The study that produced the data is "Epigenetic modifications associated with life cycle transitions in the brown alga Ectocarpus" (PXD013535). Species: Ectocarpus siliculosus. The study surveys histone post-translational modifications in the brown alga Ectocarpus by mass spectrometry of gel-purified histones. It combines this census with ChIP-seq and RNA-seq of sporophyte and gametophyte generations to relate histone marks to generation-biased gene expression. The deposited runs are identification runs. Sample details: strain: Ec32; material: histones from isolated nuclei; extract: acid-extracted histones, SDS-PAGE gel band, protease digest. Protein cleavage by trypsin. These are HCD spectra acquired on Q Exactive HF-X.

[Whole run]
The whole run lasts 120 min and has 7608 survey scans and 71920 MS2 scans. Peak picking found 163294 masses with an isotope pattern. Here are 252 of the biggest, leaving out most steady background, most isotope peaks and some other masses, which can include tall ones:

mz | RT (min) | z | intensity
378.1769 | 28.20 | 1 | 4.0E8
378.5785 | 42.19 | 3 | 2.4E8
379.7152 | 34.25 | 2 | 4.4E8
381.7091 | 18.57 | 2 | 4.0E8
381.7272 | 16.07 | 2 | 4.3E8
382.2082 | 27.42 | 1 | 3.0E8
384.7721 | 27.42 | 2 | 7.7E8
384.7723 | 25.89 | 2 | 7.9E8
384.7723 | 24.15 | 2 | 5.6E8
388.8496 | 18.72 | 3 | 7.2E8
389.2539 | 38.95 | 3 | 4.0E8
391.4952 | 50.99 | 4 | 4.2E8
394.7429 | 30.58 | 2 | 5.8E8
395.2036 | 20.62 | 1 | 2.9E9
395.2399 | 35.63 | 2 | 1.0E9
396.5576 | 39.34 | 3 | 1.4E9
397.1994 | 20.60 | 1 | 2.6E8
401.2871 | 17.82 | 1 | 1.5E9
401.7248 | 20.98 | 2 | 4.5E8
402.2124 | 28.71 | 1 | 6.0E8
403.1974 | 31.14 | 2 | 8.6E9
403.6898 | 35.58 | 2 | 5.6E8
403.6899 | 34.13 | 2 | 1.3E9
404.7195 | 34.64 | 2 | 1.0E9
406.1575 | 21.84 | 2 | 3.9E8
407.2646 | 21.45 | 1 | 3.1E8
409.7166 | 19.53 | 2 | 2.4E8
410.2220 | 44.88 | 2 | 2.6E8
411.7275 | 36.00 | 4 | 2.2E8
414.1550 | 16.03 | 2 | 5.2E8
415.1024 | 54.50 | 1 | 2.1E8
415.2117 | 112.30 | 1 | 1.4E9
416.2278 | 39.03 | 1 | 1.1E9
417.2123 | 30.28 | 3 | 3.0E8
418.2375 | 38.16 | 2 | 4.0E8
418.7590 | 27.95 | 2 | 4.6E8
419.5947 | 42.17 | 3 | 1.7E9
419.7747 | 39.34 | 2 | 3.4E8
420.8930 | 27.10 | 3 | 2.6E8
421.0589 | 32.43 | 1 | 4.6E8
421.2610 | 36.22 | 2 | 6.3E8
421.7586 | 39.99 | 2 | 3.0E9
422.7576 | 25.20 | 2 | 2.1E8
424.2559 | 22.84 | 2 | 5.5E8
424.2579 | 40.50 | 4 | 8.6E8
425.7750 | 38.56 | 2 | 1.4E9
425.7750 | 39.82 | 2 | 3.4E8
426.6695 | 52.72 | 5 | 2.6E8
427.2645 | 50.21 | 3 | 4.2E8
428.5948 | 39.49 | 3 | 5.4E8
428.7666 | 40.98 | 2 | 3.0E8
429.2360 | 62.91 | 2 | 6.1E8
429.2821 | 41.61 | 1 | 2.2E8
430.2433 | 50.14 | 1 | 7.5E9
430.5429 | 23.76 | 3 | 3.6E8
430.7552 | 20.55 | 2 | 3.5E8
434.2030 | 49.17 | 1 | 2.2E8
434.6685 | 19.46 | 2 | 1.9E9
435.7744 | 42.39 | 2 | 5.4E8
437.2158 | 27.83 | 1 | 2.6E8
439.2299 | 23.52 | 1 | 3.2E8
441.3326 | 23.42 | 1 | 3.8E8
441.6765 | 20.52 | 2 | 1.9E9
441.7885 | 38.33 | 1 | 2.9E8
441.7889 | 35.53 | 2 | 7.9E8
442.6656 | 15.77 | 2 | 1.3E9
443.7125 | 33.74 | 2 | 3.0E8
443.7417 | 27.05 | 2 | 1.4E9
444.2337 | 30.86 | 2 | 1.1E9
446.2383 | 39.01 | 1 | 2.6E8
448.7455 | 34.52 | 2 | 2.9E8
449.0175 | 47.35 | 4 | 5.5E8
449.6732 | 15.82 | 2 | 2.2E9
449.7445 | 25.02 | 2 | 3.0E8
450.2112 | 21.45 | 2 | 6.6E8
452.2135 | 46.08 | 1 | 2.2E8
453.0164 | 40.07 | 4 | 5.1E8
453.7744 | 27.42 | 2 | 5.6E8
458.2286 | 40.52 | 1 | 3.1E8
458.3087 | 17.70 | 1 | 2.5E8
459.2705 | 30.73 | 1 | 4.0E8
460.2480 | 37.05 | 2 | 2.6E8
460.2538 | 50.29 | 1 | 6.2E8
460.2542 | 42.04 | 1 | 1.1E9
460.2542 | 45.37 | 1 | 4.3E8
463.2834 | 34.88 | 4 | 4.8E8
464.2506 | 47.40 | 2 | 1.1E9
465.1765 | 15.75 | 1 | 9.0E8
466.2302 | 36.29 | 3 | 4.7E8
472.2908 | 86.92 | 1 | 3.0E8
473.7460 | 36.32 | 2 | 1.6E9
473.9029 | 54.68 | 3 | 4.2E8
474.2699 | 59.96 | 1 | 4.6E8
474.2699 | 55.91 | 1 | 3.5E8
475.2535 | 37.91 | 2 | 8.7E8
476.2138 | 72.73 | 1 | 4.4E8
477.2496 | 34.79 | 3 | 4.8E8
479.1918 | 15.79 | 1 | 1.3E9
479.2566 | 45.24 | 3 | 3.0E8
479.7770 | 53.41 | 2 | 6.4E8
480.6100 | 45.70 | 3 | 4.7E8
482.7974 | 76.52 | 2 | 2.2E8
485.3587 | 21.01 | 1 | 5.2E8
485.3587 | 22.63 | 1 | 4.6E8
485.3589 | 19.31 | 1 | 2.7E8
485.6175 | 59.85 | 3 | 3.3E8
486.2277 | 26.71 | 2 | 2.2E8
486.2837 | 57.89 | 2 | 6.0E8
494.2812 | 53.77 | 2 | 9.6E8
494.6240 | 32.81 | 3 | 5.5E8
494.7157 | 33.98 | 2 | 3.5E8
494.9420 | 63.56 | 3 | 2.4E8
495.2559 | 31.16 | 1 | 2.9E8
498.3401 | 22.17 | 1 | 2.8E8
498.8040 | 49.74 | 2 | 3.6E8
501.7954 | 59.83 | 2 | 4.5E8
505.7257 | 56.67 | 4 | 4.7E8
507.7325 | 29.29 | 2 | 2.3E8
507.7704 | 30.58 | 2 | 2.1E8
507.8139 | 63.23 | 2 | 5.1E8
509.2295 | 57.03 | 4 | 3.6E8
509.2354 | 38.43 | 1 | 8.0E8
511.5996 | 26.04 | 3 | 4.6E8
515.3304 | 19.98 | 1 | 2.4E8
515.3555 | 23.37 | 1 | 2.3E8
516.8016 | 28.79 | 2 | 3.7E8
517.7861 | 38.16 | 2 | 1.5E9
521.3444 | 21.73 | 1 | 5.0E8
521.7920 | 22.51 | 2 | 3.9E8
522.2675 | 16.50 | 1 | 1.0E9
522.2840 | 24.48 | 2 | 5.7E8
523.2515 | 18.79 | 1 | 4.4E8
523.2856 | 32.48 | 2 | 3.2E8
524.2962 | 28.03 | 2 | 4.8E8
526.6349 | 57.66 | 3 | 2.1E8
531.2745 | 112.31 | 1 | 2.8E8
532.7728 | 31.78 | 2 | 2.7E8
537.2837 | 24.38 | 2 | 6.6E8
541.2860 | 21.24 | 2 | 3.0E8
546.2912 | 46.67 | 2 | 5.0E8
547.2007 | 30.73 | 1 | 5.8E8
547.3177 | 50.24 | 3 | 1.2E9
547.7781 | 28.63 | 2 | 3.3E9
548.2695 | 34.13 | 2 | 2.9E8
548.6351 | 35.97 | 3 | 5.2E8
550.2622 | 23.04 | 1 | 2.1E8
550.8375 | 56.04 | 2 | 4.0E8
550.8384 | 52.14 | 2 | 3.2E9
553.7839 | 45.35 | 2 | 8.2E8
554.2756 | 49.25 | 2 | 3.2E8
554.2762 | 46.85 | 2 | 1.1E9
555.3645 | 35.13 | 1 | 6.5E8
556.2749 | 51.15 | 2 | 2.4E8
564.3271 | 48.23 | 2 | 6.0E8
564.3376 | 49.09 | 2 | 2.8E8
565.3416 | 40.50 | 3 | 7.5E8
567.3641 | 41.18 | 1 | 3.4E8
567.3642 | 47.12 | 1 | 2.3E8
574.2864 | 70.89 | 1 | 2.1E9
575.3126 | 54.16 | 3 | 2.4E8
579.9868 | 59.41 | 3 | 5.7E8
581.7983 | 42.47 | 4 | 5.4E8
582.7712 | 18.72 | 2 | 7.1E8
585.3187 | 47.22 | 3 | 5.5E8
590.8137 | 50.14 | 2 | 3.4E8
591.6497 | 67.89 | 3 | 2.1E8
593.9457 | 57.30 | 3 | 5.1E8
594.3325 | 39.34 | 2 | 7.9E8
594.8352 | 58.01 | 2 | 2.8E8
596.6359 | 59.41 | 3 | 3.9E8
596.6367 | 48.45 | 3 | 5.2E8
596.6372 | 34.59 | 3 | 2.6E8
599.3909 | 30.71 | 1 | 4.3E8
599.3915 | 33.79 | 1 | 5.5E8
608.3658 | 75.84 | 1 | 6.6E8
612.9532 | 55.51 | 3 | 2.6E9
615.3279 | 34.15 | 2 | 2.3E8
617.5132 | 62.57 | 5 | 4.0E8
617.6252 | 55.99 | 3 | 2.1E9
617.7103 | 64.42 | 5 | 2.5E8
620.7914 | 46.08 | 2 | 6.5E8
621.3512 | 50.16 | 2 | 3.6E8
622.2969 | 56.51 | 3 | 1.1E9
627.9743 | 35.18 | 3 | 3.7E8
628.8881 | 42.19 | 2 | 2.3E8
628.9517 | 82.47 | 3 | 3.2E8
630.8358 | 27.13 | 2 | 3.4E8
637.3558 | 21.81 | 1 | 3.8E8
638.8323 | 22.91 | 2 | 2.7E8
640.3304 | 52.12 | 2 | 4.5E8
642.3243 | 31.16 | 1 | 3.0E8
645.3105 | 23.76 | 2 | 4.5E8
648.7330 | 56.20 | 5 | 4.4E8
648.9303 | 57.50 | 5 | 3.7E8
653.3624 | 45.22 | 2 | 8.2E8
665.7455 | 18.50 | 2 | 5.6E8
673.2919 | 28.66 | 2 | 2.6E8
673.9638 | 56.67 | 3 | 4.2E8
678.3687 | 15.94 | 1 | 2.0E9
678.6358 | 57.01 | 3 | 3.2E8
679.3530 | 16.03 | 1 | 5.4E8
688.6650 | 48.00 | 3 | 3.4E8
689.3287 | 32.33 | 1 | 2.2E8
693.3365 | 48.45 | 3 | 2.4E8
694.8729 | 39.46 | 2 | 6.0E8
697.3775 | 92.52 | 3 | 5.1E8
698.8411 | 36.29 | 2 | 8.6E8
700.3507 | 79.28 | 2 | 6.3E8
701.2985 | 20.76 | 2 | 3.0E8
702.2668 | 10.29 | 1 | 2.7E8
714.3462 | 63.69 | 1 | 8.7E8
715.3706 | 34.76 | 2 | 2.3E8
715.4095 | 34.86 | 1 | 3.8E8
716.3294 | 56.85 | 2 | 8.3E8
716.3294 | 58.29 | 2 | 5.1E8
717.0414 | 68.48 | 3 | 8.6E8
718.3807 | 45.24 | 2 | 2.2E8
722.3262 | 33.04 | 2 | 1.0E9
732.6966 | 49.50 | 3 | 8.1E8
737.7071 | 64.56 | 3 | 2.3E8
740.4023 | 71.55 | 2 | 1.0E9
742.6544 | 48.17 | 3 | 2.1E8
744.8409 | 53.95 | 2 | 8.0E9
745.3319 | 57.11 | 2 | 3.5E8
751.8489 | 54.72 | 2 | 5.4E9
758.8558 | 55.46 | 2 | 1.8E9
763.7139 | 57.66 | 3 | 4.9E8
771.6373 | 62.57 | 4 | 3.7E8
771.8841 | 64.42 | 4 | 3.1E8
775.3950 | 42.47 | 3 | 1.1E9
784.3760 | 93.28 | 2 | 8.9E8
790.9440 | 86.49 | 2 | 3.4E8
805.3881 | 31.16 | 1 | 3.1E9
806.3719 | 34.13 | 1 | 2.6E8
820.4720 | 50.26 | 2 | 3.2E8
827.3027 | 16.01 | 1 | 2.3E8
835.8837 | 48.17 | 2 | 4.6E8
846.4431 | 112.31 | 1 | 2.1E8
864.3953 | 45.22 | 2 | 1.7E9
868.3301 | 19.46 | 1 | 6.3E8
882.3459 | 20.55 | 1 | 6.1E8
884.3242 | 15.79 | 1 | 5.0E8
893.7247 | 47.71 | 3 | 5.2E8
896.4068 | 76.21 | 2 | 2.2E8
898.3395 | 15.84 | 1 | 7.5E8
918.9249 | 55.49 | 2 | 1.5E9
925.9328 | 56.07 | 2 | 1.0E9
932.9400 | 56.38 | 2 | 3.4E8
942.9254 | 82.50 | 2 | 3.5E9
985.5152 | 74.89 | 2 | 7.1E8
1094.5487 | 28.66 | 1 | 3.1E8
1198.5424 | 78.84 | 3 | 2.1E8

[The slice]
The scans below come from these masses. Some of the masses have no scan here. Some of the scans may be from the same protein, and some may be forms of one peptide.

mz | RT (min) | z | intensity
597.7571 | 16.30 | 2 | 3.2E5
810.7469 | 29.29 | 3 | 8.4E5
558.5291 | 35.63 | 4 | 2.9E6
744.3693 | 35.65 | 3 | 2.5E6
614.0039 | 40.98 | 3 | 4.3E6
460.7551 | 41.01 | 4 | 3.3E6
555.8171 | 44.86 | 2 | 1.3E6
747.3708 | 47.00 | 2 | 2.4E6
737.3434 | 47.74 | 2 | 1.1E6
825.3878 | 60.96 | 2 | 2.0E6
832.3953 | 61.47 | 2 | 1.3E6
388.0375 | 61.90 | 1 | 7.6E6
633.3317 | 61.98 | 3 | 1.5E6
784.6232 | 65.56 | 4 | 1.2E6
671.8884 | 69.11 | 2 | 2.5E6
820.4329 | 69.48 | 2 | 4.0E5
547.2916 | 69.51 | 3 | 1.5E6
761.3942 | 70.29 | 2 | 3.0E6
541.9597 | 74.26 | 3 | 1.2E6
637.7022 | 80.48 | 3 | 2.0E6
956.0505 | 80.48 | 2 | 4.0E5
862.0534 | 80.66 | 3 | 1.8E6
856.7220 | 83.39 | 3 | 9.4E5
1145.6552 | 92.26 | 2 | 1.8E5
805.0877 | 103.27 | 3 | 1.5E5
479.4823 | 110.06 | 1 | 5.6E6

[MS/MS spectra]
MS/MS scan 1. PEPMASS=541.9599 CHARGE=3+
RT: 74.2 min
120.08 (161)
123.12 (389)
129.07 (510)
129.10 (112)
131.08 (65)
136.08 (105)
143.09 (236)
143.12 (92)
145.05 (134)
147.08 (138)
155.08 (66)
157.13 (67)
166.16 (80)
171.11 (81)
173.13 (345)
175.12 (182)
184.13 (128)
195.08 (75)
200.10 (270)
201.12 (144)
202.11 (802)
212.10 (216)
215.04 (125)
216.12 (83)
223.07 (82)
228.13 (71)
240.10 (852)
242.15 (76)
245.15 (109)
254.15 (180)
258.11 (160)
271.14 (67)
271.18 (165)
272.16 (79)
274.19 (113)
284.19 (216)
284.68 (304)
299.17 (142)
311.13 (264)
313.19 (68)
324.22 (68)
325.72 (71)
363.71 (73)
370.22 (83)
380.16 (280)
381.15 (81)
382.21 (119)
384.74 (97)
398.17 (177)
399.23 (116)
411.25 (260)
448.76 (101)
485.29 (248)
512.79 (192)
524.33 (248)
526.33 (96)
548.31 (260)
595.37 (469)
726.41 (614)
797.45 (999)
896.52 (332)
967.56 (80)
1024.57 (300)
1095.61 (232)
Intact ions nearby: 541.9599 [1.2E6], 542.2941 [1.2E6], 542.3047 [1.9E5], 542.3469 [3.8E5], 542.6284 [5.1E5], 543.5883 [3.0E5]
Labelled peaks:
ion	m/z
y7	797.45
b2-H2O	240.10
y6	726.41
int AG	129.07
y5	595.37
int SI-CO	173.13
y8	896.52
y10	1024.57
int QA	200.10
b3-H2O	311.13
y3	411.25
y11^2+	548.31
y4	524.33
y11	1095.61
y10^2+	512.79
y1	175.12
int ASI-H2O	254.15
b4-H2O	398.17
b2	258.11
int SI	201.12
int AGAV	299.17
y7^2+	399.23
y2	274.19
y8^2+	448.76
int AV-CO	143.12
int AV	171.11
y9	967.56
int ASI	272.16
int IAG	242.15
y6^2+	363.71
int GAV	228.13
int IAGA	313.19
Assignment: EQASIAGAVAMALHVR, firm
Protein: fructose-bisphosphate aldolase (Esi_0138_0072, D7FJY2)

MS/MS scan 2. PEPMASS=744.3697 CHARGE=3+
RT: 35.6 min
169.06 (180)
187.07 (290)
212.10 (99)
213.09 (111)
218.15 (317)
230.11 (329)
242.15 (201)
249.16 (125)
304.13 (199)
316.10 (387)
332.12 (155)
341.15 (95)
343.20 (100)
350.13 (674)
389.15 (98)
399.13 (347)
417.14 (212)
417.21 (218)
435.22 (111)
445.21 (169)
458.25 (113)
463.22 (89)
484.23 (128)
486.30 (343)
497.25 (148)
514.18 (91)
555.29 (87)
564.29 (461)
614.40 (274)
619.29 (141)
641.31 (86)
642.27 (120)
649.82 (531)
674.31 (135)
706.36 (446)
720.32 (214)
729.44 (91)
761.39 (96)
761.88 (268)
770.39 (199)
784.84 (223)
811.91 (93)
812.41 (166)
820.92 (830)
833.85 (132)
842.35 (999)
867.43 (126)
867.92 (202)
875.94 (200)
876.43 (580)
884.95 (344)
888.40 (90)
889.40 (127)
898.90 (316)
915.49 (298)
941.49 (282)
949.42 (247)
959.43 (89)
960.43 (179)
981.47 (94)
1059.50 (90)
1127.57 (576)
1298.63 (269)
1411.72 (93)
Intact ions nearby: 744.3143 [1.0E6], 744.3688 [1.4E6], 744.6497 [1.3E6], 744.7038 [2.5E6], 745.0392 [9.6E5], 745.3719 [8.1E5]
Labelled peaks:
ion	m/z
y15^2+	820.92
b3	350.13
y16-NH3^2+	876.43
y10	1127.57
y12^2+	649.82
y10^2+	564.29
y13^2+	706.36
y16^2+	884.95
y4	486.30
int QT	230.11
y8	915.49
b2	187.07
y17^2+	941.49
y5	614.40
y12	1298.63
y14-NH3^2+	761.88
int LQ	242.15
y16-H2O^2+	875.94
y14^2+	770.39
b2-H2O	169.06
b4-H2O	445.21
y15-NH3^2+	812.41
b3-H2O	332.12
b6-H2O	674.31
y8^2+	458.25
int PD	213.09
a4	435.22
int LQT	343.20
int NP	212.10
y14-H2O^2+	761.39
y13	1411.72
y15-H2O^2+	811.91
int PDGED	514.18
b4	463.22
y10-H2O^2+	555.29
y12-NH3^2+	641.31
Assignment: EGYLQTQIGNPDGEDKPNKK, firm
Protein: fructose-bisphosphate aldolase (Esi_0138_0072, D7FJY2)

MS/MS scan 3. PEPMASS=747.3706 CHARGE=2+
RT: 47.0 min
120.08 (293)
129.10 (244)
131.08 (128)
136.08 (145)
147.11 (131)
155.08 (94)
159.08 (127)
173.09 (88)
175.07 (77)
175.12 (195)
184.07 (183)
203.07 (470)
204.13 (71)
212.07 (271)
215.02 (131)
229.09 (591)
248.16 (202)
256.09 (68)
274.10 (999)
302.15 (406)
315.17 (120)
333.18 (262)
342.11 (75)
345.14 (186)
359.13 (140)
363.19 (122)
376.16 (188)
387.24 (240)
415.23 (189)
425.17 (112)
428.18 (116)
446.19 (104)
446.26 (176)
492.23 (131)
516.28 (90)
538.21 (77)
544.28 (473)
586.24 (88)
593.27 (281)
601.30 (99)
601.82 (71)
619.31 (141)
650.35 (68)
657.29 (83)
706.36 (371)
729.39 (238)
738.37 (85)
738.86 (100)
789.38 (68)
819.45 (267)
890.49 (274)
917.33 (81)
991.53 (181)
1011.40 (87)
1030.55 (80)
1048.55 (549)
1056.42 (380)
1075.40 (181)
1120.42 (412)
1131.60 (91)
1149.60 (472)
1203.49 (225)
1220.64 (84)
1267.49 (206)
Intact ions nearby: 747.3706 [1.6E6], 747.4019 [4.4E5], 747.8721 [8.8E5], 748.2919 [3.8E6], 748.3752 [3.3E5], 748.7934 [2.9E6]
Labelled peaks:
ion	m/z
b3	274.10
y10	1048.55
y11	1149.60
b2	203.07
y6	706.36
y8	890.49
y7	819.45
y1-H2O	129.10
y2	248.16
b4	345.14
y9	991.53
y1	147.11
y4	492.23
int TG-CO	131.08
int TG	159.08
y3	363.19
b5-H2O	428.18
b5	446.19
parent-NH3^2+	738.86
int AT-H2O	155.08
y11-H2O	1131.60
b7-H2O	586.24
int AT	173.09
parent-H2O^2+	738.37
y12	1220.64
b8-H2O	657.29
a2	175.07
y12-H2O^2+	601.82
b3-H2O	256.09
Assignment: SDAATGTAILTEDTK, firm
Protein: Epimerase/dehydrogenase (Esi_0125_0030, D7FJ06)

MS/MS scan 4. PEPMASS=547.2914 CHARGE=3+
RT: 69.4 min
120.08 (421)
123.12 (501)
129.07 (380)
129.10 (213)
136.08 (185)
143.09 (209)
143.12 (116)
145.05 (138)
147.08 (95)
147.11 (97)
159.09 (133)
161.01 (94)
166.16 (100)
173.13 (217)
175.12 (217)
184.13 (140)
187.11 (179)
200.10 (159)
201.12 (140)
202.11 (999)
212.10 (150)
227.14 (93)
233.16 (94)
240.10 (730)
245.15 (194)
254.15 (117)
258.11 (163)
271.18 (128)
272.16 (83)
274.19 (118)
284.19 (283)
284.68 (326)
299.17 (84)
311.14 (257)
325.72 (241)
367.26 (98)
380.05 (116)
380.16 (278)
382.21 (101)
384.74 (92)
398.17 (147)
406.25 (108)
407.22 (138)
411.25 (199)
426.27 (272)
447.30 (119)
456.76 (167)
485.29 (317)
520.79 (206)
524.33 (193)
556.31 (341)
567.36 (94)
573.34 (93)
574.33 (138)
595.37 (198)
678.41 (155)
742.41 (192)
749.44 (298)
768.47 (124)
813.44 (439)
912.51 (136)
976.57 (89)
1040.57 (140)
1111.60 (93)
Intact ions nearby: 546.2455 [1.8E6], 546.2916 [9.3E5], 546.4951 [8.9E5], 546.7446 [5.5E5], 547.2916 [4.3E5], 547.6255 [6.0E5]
Relative to scan 1, this peptide measures about 15.99 Da heavier. Shared peaks include that scan's b2, y1, y2, y3, y4 and y5. Moved by the same mass, divided by the ion's charge: scan 1's y6 to 742.41, y7 to 813.44, y7^2+ to 407.22, y8 to 912.51, y8^2+ to 456.76.
Labelled peaks:
ion	m/z
b2-H2O	240.10
y7	813.44
y11^2+	556.31
y7-CH4SO	749.44
b3-H2O	311.14
y1	175.12
y10^2+	520.79
y3	411.25
y5	595.37
y4	524.33
y6	742.41
y8^2+	456.76
b2	258.11
int AGA	200.10
y6-CH4SO	678.41
b4-H2O	398.17
y10	1040.57
y7^2+	407.22
y8	912.51
y2	274.19
y11	1111.60
y10-CH4SO	976.57
int AGAV	299.17
Assignment: EQASIAGAVAM[Oxidation]ALHVR, firm
Protein: fructose-bisphosphate aldolase (Esi_0138_0072, D7FJY2)

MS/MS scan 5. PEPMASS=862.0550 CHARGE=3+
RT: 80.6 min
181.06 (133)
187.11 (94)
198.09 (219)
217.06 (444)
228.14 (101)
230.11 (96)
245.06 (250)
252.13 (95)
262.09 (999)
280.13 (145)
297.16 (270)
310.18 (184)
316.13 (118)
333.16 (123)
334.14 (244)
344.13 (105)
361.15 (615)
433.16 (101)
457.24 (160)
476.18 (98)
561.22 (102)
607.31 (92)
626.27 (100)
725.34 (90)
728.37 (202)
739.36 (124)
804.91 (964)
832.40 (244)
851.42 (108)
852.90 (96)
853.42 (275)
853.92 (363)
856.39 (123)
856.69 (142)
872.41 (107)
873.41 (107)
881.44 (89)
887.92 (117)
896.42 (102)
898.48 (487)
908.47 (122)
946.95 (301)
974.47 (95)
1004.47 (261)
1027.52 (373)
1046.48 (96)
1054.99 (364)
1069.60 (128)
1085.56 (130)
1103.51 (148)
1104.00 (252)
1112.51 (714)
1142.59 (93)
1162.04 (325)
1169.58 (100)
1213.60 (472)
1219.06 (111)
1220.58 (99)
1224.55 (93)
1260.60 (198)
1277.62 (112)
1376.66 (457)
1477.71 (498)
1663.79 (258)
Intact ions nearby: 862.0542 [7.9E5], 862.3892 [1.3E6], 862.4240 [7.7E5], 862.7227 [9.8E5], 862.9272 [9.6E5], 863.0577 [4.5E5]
Labelled peaks:
ion	m/z
b2	262.09
y17^2+	1112.51
b3	361.15
y11	1477.71
y7	898.48
y9	1213.60
y10	1376.66
y8	1027.52
y16^2+	1054.99
y18^2+	1162.04
y14^2+	946.95
b3-CH4SO	297.16
y15^2+	1004.47
y12	1663.79
y17-NH3^2+	1104.00
b2-NH3	245.06
y12^2+	832.40
b2-CH4SO	198.09
y5	728.37
y2	310.18
y3	457.24
y17-H2O^2+	1103.51
y11^2+	739.36
a3	333.16
y13-NH3^2+	887.92
y19^2+	1219.06
b3-NH3	344.13
y13^2+	896.42
b4	476.18
int TQ	230.11
y16-NH3^2+	1046.48
y9^2+	607.31
Assignment: M[Oxidation]NVDTDTQWTYWEGIRDFYK, firm
Protein: fructose-bisphosphate aldolase (Esi_0138_0072, D7FJY2)

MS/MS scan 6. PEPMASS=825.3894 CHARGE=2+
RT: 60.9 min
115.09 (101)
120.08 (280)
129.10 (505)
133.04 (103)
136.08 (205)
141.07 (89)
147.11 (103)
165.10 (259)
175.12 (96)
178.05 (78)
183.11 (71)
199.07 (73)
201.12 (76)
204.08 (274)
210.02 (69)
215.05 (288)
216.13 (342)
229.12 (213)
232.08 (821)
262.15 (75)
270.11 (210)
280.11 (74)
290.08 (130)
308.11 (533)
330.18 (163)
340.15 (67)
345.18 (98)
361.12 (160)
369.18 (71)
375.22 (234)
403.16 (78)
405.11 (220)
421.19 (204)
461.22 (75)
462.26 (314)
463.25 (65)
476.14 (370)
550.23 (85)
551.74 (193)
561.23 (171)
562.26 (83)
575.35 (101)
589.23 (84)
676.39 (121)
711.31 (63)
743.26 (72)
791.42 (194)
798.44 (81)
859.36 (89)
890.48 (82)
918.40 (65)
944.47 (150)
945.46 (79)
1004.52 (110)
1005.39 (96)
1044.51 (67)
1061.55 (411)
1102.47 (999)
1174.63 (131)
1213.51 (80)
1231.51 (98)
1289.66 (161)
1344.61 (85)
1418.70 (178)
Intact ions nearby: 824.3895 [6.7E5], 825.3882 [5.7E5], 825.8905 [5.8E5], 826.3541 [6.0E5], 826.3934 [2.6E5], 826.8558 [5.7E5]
Labelled peaks:
ion	m/z
b2	232.08
y10	1061.55
b4	476.14
y4	462.26
a2	204.08
y3	375.22
int C[Carbamidomethyl]ED	405.11
y2-H2O	229.12
y7	791.42
y13	1418.70
a5	561.23
y12	1289.66
b3	361.12
y11	1174.63
y6	676.39
y9	1004.52
immonium C(cam)	133.04
y5	575.35
int SKE	345.18
b8	859.36
b5	589.23
y8	890.48
b7-NH3	743.26
Assignment: AC[Carbamidomethyl]EDLGNVDTLSKEV, firm
Protein: fructose-bisphosphate aldolase (Esi_0138_0072, D7FJY2)

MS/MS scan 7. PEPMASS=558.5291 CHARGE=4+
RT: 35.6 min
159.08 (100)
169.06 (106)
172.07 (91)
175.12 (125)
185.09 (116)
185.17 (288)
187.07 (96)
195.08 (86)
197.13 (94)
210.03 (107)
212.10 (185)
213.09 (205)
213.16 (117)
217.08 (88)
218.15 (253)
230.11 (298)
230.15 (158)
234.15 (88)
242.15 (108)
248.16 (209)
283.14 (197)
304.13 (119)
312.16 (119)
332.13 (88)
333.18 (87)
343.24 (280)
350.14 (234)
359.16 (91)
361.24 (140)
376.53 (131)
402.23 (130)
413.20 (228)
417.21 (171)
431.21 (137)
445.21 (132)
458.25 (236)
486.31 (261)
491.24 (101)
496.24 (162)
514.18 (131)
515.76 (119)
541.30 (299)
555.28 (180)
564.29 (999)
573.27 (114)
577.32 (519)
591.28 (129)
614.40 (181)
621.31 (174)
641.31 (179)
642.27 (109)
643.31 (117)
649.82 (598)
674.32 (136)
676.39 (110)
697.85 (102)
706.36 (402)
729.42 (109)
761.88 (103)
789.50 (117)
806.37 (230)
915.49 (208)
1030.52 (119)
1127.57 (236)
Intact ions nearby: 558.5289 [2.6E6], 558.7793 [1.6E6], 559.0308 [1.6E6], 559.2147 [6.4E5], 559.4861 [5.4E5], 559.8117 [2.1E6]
Same neutral mass as scan 2, in a different charge state and at about the same time. Shared peaks include scan 2's y4, y5, y8, y8^2+, y10, y10^2+, y12^2+ and y13^2+.
Labelled peaks:
ion	m/z
y10^2+	564.29
y12^2+	649.82
y13^2+	706.36
int QT	230.11
y4	486.31
y8^2+	458.25
y10	1127.57
b3	350.14
y8	915.49
int PD	213.09
int NP	212.10
y5	614.40
y10-H2O^2+	555.28
y12-NH3^2+	641.31
y11^2+	621.31
b6-H2O	674.32
b4-H2O	445.21
y10^3+	376.53
int PDGED	514.18
b5	591.28
y9^2+	515.76
y9	1030.52
int PD-CO	185.09
b5-H2O	573.27
y6	729.42
int PDGEDK	642.27
int LQ	242.15
b2-H2O	169.06
y14-NH3^2+	761.88
y13-NH3^2+	697.85
a2	159.08
b2	187.07
int GN	172.07
b3-H2O	332.13
Assignment: EGYLQTQIGNPDGEDKPNKK, firm
Protein: fructose-bisphosphate aldolase (Esi_0138_0072, D7FJY2)

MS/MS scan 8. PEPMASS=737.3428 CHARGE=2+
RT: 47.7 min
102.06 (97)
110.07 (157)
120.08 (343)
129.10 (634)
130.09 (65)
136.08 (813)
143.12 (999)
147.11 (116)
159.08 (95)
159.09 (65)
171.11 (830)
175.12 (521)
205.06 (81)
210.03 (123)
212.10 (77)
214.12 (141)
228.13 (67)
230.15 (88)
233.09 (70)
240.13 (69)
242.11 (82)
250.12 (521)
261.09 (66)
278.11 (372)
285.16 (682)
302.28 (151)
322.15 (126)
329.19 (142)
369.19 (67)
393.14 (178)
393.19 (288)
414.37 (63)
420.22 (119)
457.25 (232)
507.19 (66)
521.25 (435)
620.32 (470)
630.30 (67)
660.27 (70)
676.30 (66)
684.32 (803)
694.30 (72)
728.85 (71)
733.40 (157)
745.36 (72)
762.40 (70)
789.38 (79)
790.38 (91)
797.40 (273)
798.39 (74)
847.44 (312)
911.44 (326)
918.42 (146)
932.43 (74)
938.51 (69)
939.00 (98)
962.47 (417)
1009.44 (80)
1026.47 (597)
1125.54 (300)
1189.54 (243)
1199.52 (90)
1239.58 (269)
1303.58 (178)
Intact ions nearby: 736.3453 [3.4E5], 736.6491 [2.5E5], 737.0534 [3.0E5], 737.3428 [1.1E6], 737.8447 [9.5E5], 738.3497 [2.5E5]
Labelled peaks: none
Assignment: not identified

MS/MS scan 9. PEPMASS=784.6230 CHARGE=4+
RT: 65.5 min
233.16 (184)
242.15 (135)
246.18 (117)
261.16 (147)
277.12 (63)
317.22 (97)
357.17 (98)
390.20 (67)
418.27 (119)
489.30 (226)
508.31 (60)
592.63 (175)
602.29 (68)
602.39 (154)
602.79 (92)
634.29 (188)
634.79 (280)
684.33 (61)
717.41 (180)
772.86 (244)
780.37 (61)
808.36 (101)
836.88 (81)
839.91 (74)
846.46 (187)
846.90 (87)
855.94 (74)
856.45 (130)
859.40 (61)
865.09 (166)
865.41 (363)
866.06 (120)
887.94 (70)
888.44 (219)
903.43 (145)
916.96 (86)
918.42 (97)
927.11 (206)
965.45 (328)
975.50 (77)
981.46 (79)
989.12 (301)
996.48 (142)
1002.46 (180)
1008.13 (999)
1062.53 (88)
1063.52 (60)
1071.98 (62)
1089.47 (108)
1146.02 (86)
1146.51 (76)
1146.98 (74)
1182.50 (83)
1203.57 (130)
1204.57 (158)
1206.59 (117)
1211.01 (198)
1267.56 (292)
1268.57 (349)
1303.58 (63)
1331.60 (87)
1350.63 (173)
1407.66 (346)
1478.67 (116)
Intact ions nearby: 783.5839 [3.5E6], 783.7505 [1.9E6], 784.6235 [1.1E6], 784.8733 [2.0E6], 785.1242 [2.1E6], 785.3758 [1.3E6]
Labelled peaks:
ion	m/z
y29^3+	1008.13
y15	1407.66
b18^2+	965.45
y28^3+	989.12
b24^2+	1267.56
y16^2+	772.86
y5	489.30
y26^3+	927.11
y8	846.46
int IF-CO	233.16
y7	717.41
y14	1350.63
y24^3+	865.09
y6	602.39
int IF	261.16
y25^3+	903.43
b3	242.15
y4	418.27
y12	1206.59
y2	246.18
b4	357.17
y3	317.22
y10	1062.53
y22-NH3^2+	1146.02
y9	975.50
b21-H2O^2+	1071.98
parent-NH3^4+	780.37
Assignment: LGADADERPC[Carbamidomethyl]IFVFHGGSGSSEEDIATAVK, firm
Protein: fructose-bisphosphate aldolase (Esi_0138_0072, D7FJY2)

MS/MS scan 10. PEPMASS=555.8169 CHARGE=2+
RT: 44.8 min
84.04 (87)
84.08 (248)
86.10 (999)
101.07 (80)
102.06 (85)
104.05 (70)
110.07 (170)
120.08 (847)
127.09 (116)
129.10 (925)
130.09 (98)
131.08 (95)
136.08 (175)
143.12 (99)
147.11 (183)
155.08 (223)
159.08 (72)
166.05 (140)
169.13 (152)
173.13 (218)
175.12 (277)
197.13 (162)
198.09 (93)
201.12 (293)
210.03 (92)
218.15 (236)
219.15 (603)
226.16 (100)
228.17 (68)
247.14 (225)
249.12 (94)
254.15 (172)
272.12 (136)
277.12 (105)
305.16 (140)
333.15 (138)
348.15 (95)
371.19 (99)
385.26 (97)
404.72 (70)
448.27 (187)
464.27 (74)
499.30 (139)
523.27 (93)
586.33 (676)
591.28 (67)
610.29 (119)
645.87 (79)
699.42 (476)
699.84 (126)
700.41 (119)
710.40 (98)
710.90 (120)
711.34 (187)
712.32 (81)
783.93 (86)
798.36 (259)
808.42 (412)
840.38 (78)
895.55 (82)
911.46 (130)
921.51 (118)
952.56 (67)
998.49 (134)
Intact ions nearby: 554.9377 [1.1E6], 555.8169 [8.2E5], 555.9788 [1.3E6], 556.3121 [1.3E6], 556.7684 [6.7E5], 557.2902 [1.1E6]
Labelled peaks:
ion	m/z
immonium L/I	86.10
y5	586.33
y6	699.42
y1	175.12
y8^2+	448.27
int GPV	254.15
y4	499.30
y3	385.26
a2	131.08
b3-H2O	198.09
y8	895.55
b2	159.08
y9	952.56
Assignment: GTGPVISNPIR, firm
Protein: Uroporphyrinogen decarboxylase, chloroplast (UROD1, D7FQS7)

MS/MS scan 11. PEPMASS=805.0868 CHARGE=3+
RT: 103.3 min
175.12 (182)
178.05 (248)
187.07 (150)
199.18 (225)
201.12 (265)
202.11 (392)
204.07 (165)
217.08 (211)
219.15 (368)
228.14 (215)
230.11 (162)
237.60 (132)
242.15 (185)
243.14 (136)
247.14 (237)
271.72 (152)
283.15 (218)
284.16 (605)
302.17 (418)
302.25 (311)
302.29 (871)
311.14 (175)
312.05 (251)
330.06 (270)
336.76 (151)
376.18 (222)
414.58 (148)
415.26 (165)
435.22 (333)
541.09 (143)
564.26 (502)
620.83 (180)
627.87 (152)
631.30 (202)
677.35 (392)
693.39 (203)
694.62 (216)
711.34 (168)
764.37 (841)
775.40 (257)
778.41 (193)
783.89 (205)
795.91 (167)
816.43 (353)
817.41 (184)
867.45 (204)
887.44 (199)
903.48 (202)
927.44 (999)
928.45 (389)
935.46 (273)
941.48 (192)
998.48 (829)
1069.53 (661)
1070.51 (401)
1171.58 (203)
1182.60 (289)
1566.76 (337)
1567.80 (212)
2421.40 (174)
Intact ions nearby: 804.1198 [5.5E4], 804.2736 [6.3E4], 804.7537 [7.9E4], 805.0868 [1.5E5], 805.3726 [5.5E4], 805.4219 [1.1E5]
Labelled peaks:
ion	m/z
y9	927.44
y8	764.37
y10	998.48
y11	1069.53
b3-H2O	284.16
y6	564.26
b3	302.17
y7	677.35
y15	1566.76
y5	435.22
y12	1182.60
int VGA	228.14
y15^2+	783.89
b4	415.26
Assignment: STLIGFVGAPWTLAAYSIEGGSSK at M+1, good
Protein: Uroporphyrinogen decarboxylase, chloroplast (UROD1, D7FQS7)

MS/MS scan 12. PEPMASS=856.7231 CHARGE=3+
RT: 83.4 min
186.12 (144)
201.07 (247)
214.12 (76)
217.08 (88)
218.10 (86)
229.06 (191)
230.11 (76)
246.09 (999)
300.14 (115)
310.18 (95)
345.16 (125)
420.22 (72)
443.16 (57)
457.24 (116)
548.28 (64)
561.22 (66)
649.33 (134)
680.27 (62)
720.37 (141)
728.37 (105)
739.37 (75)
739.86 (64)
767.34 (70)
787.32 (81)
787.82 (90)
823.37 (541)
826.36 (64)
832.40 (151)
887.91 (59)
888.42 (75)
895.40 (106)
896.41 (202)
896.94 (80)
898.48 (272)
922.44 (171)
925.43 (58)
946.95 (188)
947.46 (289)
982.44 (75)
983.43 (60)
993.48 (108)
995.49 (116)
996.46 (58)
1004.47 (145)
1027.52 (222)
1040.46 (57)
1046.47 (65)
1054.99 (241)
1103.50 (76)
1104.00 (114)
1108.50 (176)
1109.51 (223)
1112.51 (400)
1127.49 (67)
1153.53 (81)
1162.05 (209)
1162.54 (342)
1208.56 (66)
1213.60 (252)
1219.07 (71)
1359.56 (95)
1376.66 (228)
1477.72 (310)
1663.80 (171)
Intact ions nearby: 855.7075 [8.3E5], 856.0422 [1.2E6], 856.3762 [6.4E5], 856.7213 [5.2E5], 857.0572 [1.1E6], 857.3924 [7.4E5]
Relative to scan 5, this peptide measures about 16.00 Da lighter. Recurring here: scan 5's y12^2+, y13^2+, y14^2+, y15^2+, y16^2+, y17^2+, y18^2+ and y19^2+. Moved by the same mass: that scan's b2 to 246.09, b3 to 345.16.
Labelled peaks:
ion	m/z
b2	246.09
y17^2+	1112.51
y11	1477.72
y7	898.48
y9	1213.60
y16^2+	1054.99
y10	1376.66
y8	1027.52
y18^2+	1162.05
y13^2+	896.41
b2-NH3	229.06
y14^2+	946.95
y12	1663.80
y12^2+	832.40
y15^2+	1004.47
int NV-CO	186.12
b3	345.16
y3	457.24
y17-NH3^2+	1104.00
y5	728.37
y2	310.18
int DT	217.08
a2	218.10
y18-NH3^2+	1153.53
int NV	214.12
int TQ	230.11
y17-H2O^2+	1103.50
y11^2+	739.37
y19^2+	1219.07
b5	561.22
y16-NH3^2+	1046.47
y13-NH3^2+	887.91
b4-NH3	443.16
Assignment: MNVDTDTQWTYWEGIRDFYK, firm
Protein: fructose-bisphosphate aldolase (Esi_0138_0072, D7FJY2)

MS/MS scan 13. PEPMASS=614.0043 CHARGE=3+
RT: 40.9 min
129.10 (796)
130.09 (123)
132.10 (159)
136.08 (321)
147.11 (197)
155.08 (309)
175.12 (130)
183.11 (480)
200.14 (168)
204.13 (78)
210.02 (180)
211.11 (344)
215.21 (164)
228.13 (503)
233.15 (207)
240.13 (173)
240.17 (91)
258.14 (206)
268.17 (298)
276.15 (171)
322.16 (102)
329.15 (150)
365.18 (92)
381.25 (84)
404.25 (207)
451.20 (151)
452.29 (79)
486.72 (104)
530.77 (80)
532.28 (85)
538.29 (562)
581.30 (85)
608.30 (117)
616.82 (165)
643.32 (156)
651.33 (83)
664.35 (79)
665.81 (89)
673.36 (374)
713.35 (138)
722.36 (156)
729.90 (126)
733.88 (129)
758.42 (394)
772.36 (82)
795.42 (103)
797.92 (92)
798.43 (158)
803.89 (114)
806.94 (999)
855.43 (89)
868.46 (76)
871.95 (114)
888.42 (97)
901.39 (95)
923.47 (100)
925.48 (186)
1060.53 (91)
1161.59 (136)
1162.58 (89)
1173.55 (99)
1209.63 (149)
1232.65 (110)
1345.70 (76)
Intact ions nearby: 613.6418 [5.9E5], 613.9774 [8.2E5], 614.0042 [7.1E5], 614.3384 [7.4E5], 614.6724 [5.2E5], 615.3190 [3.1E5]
Labelled peaks:
ion	m/z
y14^2+	806.94
y1-H2O	129.10
y14^3+	538.29
b2	228.13
y13^2+	758.42
y11^2+	673.36
b2-NH3	211.11
immonium Y	136.08
int PG	155.08
int PGI	268.17
y3	404.25
y2-H2O	258.14
y1	147.11
y2	276.15
a2	200.14
y10^2+	616.82
y14-NH3^2+	798.43
y9	1161.59
y12^2+	729.90
y1-NH3	130.09
y10-NH3^2+	608.30
y6	795.42
y7	923.47
b4-NH3	365.18
y8	1060.53
y9^2+	581.30
int PGIL	381.25
y8^2+	530.77
int PGILA	452.29
y11-H2O^2+	664.35
y11	1345.70
Assignment: LNPGILATHQEYVKEK, firm
Protein: fructose-bisphosphate aldolase (Esi_0138_0072, D7FJY2)

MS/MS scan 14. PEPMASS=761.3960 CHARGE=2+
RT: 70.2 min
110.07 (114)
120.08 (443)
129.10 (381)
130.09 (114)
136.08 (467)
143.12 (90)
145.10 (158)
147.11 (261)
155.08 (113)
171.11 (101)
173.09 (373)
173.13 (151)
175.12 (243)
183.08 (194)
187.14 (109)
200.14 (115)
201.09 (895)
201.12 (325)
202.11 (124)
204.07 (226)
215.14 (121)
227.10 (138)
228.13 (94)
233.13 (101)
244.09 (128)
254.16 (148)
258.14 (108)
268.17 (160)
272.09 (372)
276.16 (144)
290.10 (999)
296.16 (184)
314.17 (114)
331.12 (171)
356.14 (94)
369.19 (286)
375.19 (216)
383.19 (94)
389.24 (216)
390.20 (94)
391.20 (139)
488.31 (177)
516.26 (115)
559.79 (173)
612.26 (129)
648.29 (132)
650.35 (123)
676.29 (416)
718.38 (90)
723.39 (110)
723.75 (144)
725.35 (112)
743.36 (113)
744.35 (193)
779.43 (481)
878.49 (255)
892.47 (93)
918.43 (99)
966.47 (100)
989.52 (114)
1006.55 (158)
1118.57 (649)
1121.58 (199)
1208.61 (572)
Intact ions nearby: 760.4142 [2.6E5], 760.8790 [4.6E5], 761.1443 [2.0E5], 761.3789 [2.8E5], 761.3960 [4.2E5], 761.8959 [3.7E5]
Labelled peaks:
ion	m/z
b2	201.09
y10	1208.61
y6	779.43
immonium Y	136.08
y1-H2O	129.10
a2	173.09
y1	147.11
y7	878.49
y3	389.24
y9	1121.58
b2-H2O	183.08
b3-H2O	296.16
y4	488.31
int SDQ	331.12
y8	1006.55
y2	276.16
int QVY	391.20
y1-NH3	130.09
b3	314.17
y8-NH3	989.52
b7	743.36
b7-H2O	725.35
y2-H2O	258.14
b4-H2O	383.19
Assignment: EAISDQVYQVLEK, firm
Protein: Epimerase/dehydrogenase (Esi_0125_0030, D7FJ06)

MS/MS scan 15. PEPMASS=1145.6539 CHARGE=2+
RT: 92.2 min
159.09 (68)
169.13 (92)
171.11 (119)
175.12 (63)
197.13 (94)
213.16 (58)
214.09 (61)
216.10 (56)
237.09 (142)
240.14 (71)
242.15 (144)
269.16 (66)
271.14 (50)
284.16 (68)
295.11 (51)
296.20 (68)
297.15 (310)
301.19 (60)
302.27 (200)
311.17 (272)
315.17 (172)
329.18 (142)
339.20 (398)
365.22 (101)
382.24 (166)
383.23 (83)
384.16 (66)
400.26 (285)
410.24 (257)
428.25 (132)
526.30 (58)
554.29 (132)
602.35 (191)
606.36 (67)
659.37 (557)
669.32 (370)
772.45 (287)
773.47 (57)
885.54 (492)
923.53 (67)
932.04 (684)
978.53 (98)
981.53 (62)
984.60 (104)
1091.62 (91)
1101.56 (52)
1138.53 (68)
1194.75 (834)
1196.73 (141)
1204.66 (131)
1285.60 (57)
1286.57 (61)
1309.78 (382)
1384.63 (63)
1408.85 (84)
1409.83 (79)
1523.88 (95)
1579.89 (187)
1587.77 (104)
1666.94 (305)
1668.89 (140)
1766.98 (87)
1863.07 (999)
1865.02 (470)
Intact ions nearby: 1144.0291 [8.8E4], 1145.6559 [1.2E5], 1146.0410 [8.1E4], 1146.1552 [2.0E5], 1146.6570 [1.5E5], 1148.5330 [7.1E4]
Labelled peaks:
ion	m/z
y19	1863.07
y12	1194.75
y19^2+	932.04
y7	659.37
y9	885.54
y13	1309.78
y17	1666.94
y8	772.45
a5	400.26
b4-H2O	311.17
b5-H2O	410.24
y6	602.35
y16	1579.89
int GASV	315.17
b3	242.15
b4	329.18
int PVSGNV	554.29
b5	428.25
b2	171.11
y10	984.60
int VP	197.13
int VP-CO	169.13
y14	1408.85
int SVP	284.16
int VPV	296.20
b7-H2O	606.36
y19-NH3^2+	923.53
b11	981.53
a4	301.19
int LV	213.16
int GAS	216.10
int GNV	271.14
Assignment: LGASVPVSGNVDPLVLLGPTSGIK, firm
Protein: Uroporphyrinogen decarboxylase, chloroplast (UROD1, D7FQS7)

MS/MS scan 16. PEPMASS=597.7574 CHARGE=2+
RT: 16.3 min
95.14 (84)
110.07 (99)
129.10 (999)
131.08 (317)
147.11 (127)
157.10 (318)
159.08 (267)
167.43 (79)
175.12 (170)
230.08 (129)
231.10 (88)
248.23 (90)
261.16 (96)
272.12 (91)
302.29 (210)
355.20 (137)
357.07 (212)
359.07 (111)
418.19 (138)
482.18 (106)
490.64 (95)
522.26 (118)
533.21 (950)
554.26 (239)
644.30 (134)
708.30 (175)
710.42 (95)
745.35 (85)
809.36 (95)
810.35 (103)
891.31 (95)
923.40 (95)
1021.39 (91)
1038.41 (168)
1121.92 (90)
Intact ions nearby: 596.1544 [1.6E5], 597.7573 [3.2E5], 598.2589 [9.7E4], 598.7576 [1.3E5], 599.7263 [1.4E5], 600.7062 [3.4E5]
Labelled peaks:
ion	m/z
a2	129.10
b2	157.10
y6	708.30
y9	1038.41
y6-CH4SO	644.30
y1	147.11
y2	261.16
y8	923.40
y7	809.36
b3	272.12
y9-NH3	1021.39
y7-CH4SO	745.35
Assignment: GVDNTGM[Oxidation]DQNK, firm
Protein: fructose-bisphosphate aldolase (Esi_0138_0072, D7FJY2)

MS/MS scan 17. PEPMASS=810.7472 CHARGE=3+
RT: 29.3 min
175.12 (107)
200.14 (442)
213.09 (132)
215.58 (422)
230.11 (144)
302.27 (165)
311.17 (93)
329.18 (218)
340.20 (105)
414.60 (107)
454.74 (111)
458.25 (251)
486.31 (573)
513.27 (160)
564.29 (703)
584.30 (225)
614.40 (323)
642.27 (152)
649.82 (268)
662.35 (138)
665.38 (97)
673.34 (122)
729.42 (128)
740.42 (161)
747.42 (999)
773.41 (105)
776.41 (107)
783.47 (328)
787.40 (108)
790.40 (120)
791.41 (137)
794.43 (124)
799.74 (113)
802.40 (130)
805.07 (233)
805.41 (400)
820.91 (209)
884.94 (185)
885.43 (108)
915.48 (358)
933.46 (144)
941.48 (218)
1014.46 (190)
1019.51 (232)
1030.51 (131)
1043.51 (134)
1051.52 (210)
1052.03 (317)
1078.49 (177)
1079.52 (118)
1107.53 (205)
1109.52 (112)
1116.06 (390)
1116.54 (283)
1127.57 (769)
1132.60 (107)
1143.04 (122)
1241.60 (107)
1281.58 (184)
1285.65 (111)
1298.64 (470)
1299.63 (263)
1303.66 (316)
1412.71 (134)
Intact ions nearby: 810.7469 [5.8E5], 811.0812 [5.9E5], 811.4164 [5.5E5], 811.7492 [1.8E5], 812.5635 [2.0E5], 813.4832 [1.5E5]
Relative to scan 7, this peptide measures about 199.13 Da heavier. Recurring here: scan 7's y5, y6, y8, y8^2+, y9, y10, y10^2+ and y12^2+. Shifted by that mass: that scan's b5 to 790.40 (b7 here).
Labelled peaks:
ion	m/z
y10	1127.57
y10^2+	564.29
y4	486.31
y12	1298.64
b2	200.14
parent-NH3^3+ isotope	805.41
y20^2+	1116.06
y8	915.48
y5	614.40
y19^2+ isotope	1052.03
b12	1303.66
y12^2+	649.82
y8^2+	458.25
parent-NH3^3+	805.07
b9	1019.51
b3	329.18
y17^2+	941.48
y19^2+	1051.52
y15^2+	820.91
y20-NH3^2+	1107.53
y16^2+	884.94
y12-NH3	1281.58
b20^2+	1078.49
int PDGEDK	642.27
int QT	230.11
b6	662.35
int PD	213.09
y9	1030.51
y6	729.42
b7	790.40
b12-H2O	1285.65
b10	1132.60
y11	1241.60
int KPN	340.20
b3-H2O	311.17
Assignment: AKEGYLQTQIGNPDGEDKPNKK, firm
Protein: fructose-bisphosphate aldolase (Esi_0138_0072, D7FJY2)

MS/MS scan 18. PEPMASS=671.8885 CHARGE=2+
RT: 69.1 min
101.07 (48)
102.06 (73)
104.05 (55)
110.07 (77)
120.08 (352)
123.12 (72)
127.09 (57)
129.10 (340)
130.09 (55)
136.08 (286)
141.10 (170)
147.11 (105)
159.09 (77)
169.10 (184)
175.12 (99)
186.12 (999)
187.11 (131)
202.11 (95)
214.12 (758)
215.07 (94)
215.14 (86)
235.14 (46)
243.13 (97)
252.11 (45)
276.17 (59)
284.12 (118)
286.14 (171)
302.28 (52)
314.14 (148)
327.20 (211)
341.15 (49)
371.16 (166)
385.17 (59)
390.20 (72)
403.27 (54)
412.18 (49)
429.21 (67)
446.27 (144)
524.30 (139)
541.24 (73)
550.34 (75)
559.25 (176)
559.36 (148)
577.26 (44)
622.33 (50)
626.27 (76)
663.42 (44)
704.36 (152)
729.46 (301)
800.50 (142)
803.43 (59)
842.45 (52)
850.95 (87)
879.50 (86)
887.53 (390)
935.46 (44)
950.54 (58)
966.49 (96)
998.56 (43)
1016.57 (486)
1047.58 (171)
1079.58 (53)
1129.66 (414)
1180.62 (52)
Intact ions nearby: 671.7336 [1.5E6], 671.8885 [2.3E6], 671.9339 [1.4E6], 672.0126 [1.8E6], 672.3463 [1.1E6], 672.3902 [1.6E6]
Labelled peaks:
ion	m/z
a2	186.12
b2	214.12
y10	1016.57
y11	1129.66
y9	887.53
y7	729.46
b3	327.20
y5	559.36
y4	446.27
y8	800.50
y1	175.12
int IE	243.13
int IT	215.14
b9-H2O	879.50
immonium E	102.06
y2	276.17
y10-H2O	998.56
Assignment: NVIESAGILGITR, firm
Protein: Epimerase/dehydrogenase (Esi_0125_0030, D7FJ06)

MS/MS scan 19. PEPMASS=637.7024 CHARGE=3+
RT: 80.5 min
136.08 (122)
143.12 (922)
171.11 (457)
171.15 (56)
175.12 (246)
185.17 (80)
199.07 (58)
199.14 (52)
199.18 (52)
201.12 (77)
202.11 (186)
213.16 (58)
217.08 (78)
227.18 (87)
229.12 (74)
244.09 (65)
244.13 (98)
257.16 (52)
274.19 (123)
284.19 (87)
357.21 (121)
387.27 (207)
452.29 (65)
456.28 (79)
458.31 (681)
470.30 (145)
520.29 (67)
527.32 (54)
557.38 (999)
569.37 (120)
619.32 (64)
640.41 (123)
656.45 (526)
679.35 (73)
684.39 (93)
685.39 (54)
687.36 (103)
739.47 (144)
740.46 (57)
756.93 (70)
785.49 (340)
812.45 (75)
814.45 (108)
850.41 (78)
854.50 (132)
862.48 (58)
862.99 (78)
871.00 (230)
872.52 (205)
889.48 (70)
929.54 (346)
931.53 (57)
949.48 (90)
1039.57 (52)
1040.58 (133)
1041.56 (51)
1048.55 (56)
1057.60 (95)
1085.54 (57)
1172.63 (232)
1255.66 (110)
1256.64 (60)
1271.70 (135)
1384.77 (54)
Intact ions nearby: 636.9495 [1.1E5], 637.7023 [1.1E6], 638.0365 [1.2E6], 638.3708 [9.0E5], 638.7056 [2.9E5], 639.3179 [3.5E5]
Labelled peaks:
ion	m/z
y5	557.38
a2	143.12
y4	458.31
y6	656.45
b2	171.11
y9	929.54
y7	785.49
y1	175.12
y11	1172.63
y16^2+	871.00
y3	387.27
y8	872.52
int IDKL	470.30
b7	739.47
y12	1271.70
y10-NH3	1040.58
b8	854.50
b6	640.41
y2	274.19
int IDK	357.21
b12	1255.66
y15^2+	814.45
int DK	244.13
y10	1057.60
b3	284.19
int VI-CO	185.17
int VIDK	456.28
int SE	217.08
int ID-CO	201.12
int ID	229.12
y14^2+	756.93
b10^2+	520.29
int DQ	244.09
b12-H2O^2+	619.32
int VI	213.16
y16-NH3^2+	862.48
int SE-H2O	199.07
int VV-CO	171.15
y13	1384.77
b5	527.32
y2-NH3	257.16
int VV	199.14
b10	1039.57
Assignment: AVIDKLVDQGSEVVALVR, firm
Protein: Epimerase/dehydrogenase (Esi_0125_0030, D7FJ06)

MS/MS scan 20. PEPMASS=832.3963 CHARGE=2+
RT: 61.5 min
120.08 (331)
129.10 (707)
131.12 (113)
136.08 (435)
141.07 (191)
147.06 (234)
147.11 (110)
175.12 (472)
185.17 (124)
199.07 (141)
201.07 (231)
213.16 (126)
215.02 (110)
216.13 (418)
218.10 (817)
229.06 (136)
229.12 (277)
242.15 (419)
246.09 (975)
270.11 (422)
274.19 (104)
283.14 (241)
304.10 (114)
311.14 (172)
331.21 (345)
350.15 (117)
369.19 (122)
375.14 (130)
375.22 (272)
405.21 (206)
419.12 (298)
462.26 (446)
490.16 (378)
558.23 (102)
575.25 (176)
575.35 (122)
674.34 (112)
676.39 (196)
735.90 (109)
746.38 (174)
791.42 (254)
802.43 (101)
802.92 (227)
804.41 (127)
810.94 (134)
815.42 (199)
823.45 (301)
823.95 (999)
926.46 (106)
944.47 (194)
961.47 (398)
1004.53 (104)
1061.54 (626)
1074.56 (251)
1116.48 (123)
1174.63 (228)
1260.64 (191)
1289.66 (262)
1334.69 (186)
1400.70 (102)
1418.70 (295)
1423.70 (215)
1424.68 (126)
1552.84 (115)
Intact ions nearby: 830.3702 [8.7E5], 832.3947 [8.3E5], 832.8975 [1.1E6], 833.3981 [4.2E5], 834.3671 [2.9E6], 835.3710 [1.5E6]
Relative to scan 6, the neutral mass is about 14.01 Da heavier. Shared peaks include that scan's y5, y6, y7, y9, y10, y11, y12 and y13. Moved by the same mass: scan 6's b2 to 246.09, b3 to 375.14, b4 to 490.16.
Labelled peaks:
ion	m/z
b2	246.09
a2	218.10
y10	1061.54
y4	462.26
b4	490.16
int C[Propionamide]ED	419.12
y13	1418.70
y2-H2O	229.12
y3	375.22
y12	1289.66
y7	791.42
y11	1174.63
y6	676.39
b3	375.14
y5	575.35
y9	1004.53
y13-H2O	1400.70
Assignment: AC[Propionamide]EDLGNVDTLSKEV, fair
Protein: fructose-bisphosphate aldolase (Esi_0138_0072, D7FJY2), if the peptide is right

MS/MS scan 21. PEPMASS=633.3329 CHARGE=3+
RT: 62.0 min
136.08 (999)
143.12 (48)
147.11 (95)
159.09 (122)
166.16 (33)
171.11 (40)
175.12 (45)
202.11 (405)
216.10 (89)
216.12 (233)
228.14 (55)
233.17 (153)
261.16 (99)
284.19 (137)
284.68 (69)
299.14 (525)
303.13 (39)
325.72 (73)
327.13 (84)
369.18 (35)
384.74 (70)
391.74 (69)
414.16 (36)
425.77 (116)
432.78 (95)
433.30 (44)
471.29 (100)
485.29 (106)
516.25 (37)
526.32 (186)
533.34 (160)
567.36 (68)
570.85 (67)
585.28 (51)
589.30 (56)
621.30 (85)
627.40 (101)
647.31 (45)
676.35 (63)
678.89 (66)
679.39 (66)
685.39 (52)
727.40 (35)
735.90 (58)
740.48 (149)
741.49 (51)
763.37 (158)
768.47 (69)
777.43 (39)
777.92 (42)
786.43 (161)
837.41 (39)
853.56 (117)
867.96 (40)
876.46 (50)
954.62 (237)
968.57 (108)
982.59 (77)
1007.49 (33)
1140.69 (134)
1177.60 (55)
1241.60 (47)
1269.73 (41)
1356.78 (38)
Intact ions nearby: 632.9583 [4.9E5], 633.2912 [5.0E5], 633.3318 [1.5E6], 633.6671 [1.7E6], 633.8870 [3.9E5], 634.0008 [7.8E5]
Labelled peaks:
ion	m/z
immonium Y	136.08
a2	299.14
y9	954.62
y14^2+	786.43
y7	740.48
y10	1140.69
immonium W	159.09
y8	853.56
y6	627.40
y5	471.29
y1	147.11
int TN	216.10
b2	327.13
y10^2+	570.85
y12^2+ isotope	679.39
y12^2+	678.89
y13^2+	735.90
int GGL	228.14
int GL-CO	143.12
y14-NH3^2+	777.92
y11	1269.73
y15^2+	867.96
int GL	171.11
y14-H2O^2+	777.43
int TNS	303.13
y13-NH3^2+	727.40
Assignment: YYTNSEWTIIRPGGLK, firm
Protein: Epimerase/dehydrogenase (Esi_0125_0030, D7FJ06)

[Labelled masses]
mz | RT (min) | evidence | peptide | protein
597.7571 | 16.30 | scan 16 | GVDNTGM[Oxidation]DQNK | fructose-bisphosphate aldolase (D7FJY2)
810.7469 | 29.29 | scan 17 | AKEGYLQTQIGNPDGEDKPNKK | fructose-bisphosphate aldolase (D7FJY2)
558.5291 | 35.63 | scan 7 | EGYLQTQIGNPDGEDKPNKK | fructose-bisphosphate aldolase (D7FJY2)
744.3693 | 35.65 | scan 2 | EGYLQTQIGNPDGEDKPNKK | fructose-bisphosphate aldolase (D7FJY2)
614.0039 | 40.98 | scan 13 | LNPGILATHQEYVKEK | fructose-bisphosphate aldolase (D7FJY2)
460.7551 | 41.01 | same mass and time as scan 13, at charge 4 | LNPGILATHQEYVKEK | fructose-bisphosphate aldolase (D7FJY2)
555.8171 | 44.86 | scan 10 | GTGPVISNPIR | UROD1
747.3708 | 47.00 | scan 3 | SDAATGTAILTEDTK | Epimerase/dehydrogenase (D7FJ06)
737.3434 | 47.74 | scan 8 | unassigned | -
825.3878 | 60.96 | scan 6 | AC[Carbamidomethyl]EDLGNVDTLSKEV | fructose-bisphosphate aldolase (D7FJY2)
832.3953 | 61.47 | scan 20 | AC[Propionamide]EDLGNVDTLSKEV (uncertain) | fructose-bisphosphate aldolase (D7FJY2), if the peptide is right
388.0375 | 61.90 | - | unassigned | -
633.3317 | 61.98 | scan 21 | YYTNSEWTIIRPGGLK | Epimerase/dehydrogenase (D7FJ06)
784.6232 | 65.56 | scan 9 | LGADADERPC[Carbamidomethyl]IFVFHGGSGSSEEDIATAVK | fructose-bisphosphate aldolase (D7FJY2)
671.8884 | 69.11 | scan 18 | NVIESAGILGITR | Epimerase/dehydrogenase (D7FJ06)
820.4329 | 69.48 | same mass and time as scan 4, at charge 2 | EQASIAGAVAM[Oxidation]ALHVR | fructose-bisphosphate aldolase (D7FJY2)
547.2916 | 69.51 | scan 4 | EQASIAGAVAM[Oxidation]ALHVR | fructose-bisphosphate aldolase (D7FJY2)
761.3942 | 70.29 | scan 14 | EAISDQVYQVLEK | Epimerase/dehydrogenase (D7FJ06)
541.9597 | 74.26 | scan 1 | EQASIAGAVAMALHVR | fructose-bisphosphate aldolase (D7FJY2)
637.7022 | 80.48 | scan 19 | AVIDKLVDQGSEVVALVR | Epimerase/dehydrogenase (D7FJ06)
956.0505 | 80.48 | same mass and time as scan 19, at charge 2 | AVIDKLVDQGSEVVALVR | Epimerase/dehydrogenase (D7FJ06)
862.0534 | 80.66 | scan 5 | M[Oxidation]NVDTDTQWTYWEGIRDFYK | fructose-bisphosphate aldolase (D7FJY2)
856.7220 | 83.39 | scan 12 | MNVDTDTQWTYWEGIRDFYK | fructose-bisphosphate aldolase (D7FJY2)
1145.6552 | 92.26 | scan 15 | LGASVPVSGNVDPLVLLGPTSGIK | UROD1
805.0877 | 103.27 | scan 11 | STLIGFVGAPWTLAAYSIEGGSSK at M+1 | UROD1
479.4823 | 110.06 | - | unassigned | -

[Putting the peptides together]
- Scans 1, 2, 4, 5, 6, 7, 9, 12, 13, 16 and 17: 8 peptides of fructose-bisphosphate aldolase (Esi_0138_0072, D7FJY2). These scans cover residues 35-50, 140-150, 192-237, 243-284 and 306-320 of its 320 residues. Scan 20 may belong here too.
- Scans 3, 14, 18, 19 and 21: 5 peptides of Epimerase/dehydrogenase (Esi_0125_0030, D7FJ06). These scans cover residues 63-80, 140-152, 166-178 and 193-223 of its 273 residues.
- Scans 10, 11 and 15: 3 peptides of Uroporphyrinogen decarboxylase, chloroplast (UROD1, D7FQS7). These scans cover residues 134-144, 180-203 and 321-344 of its 402 residues.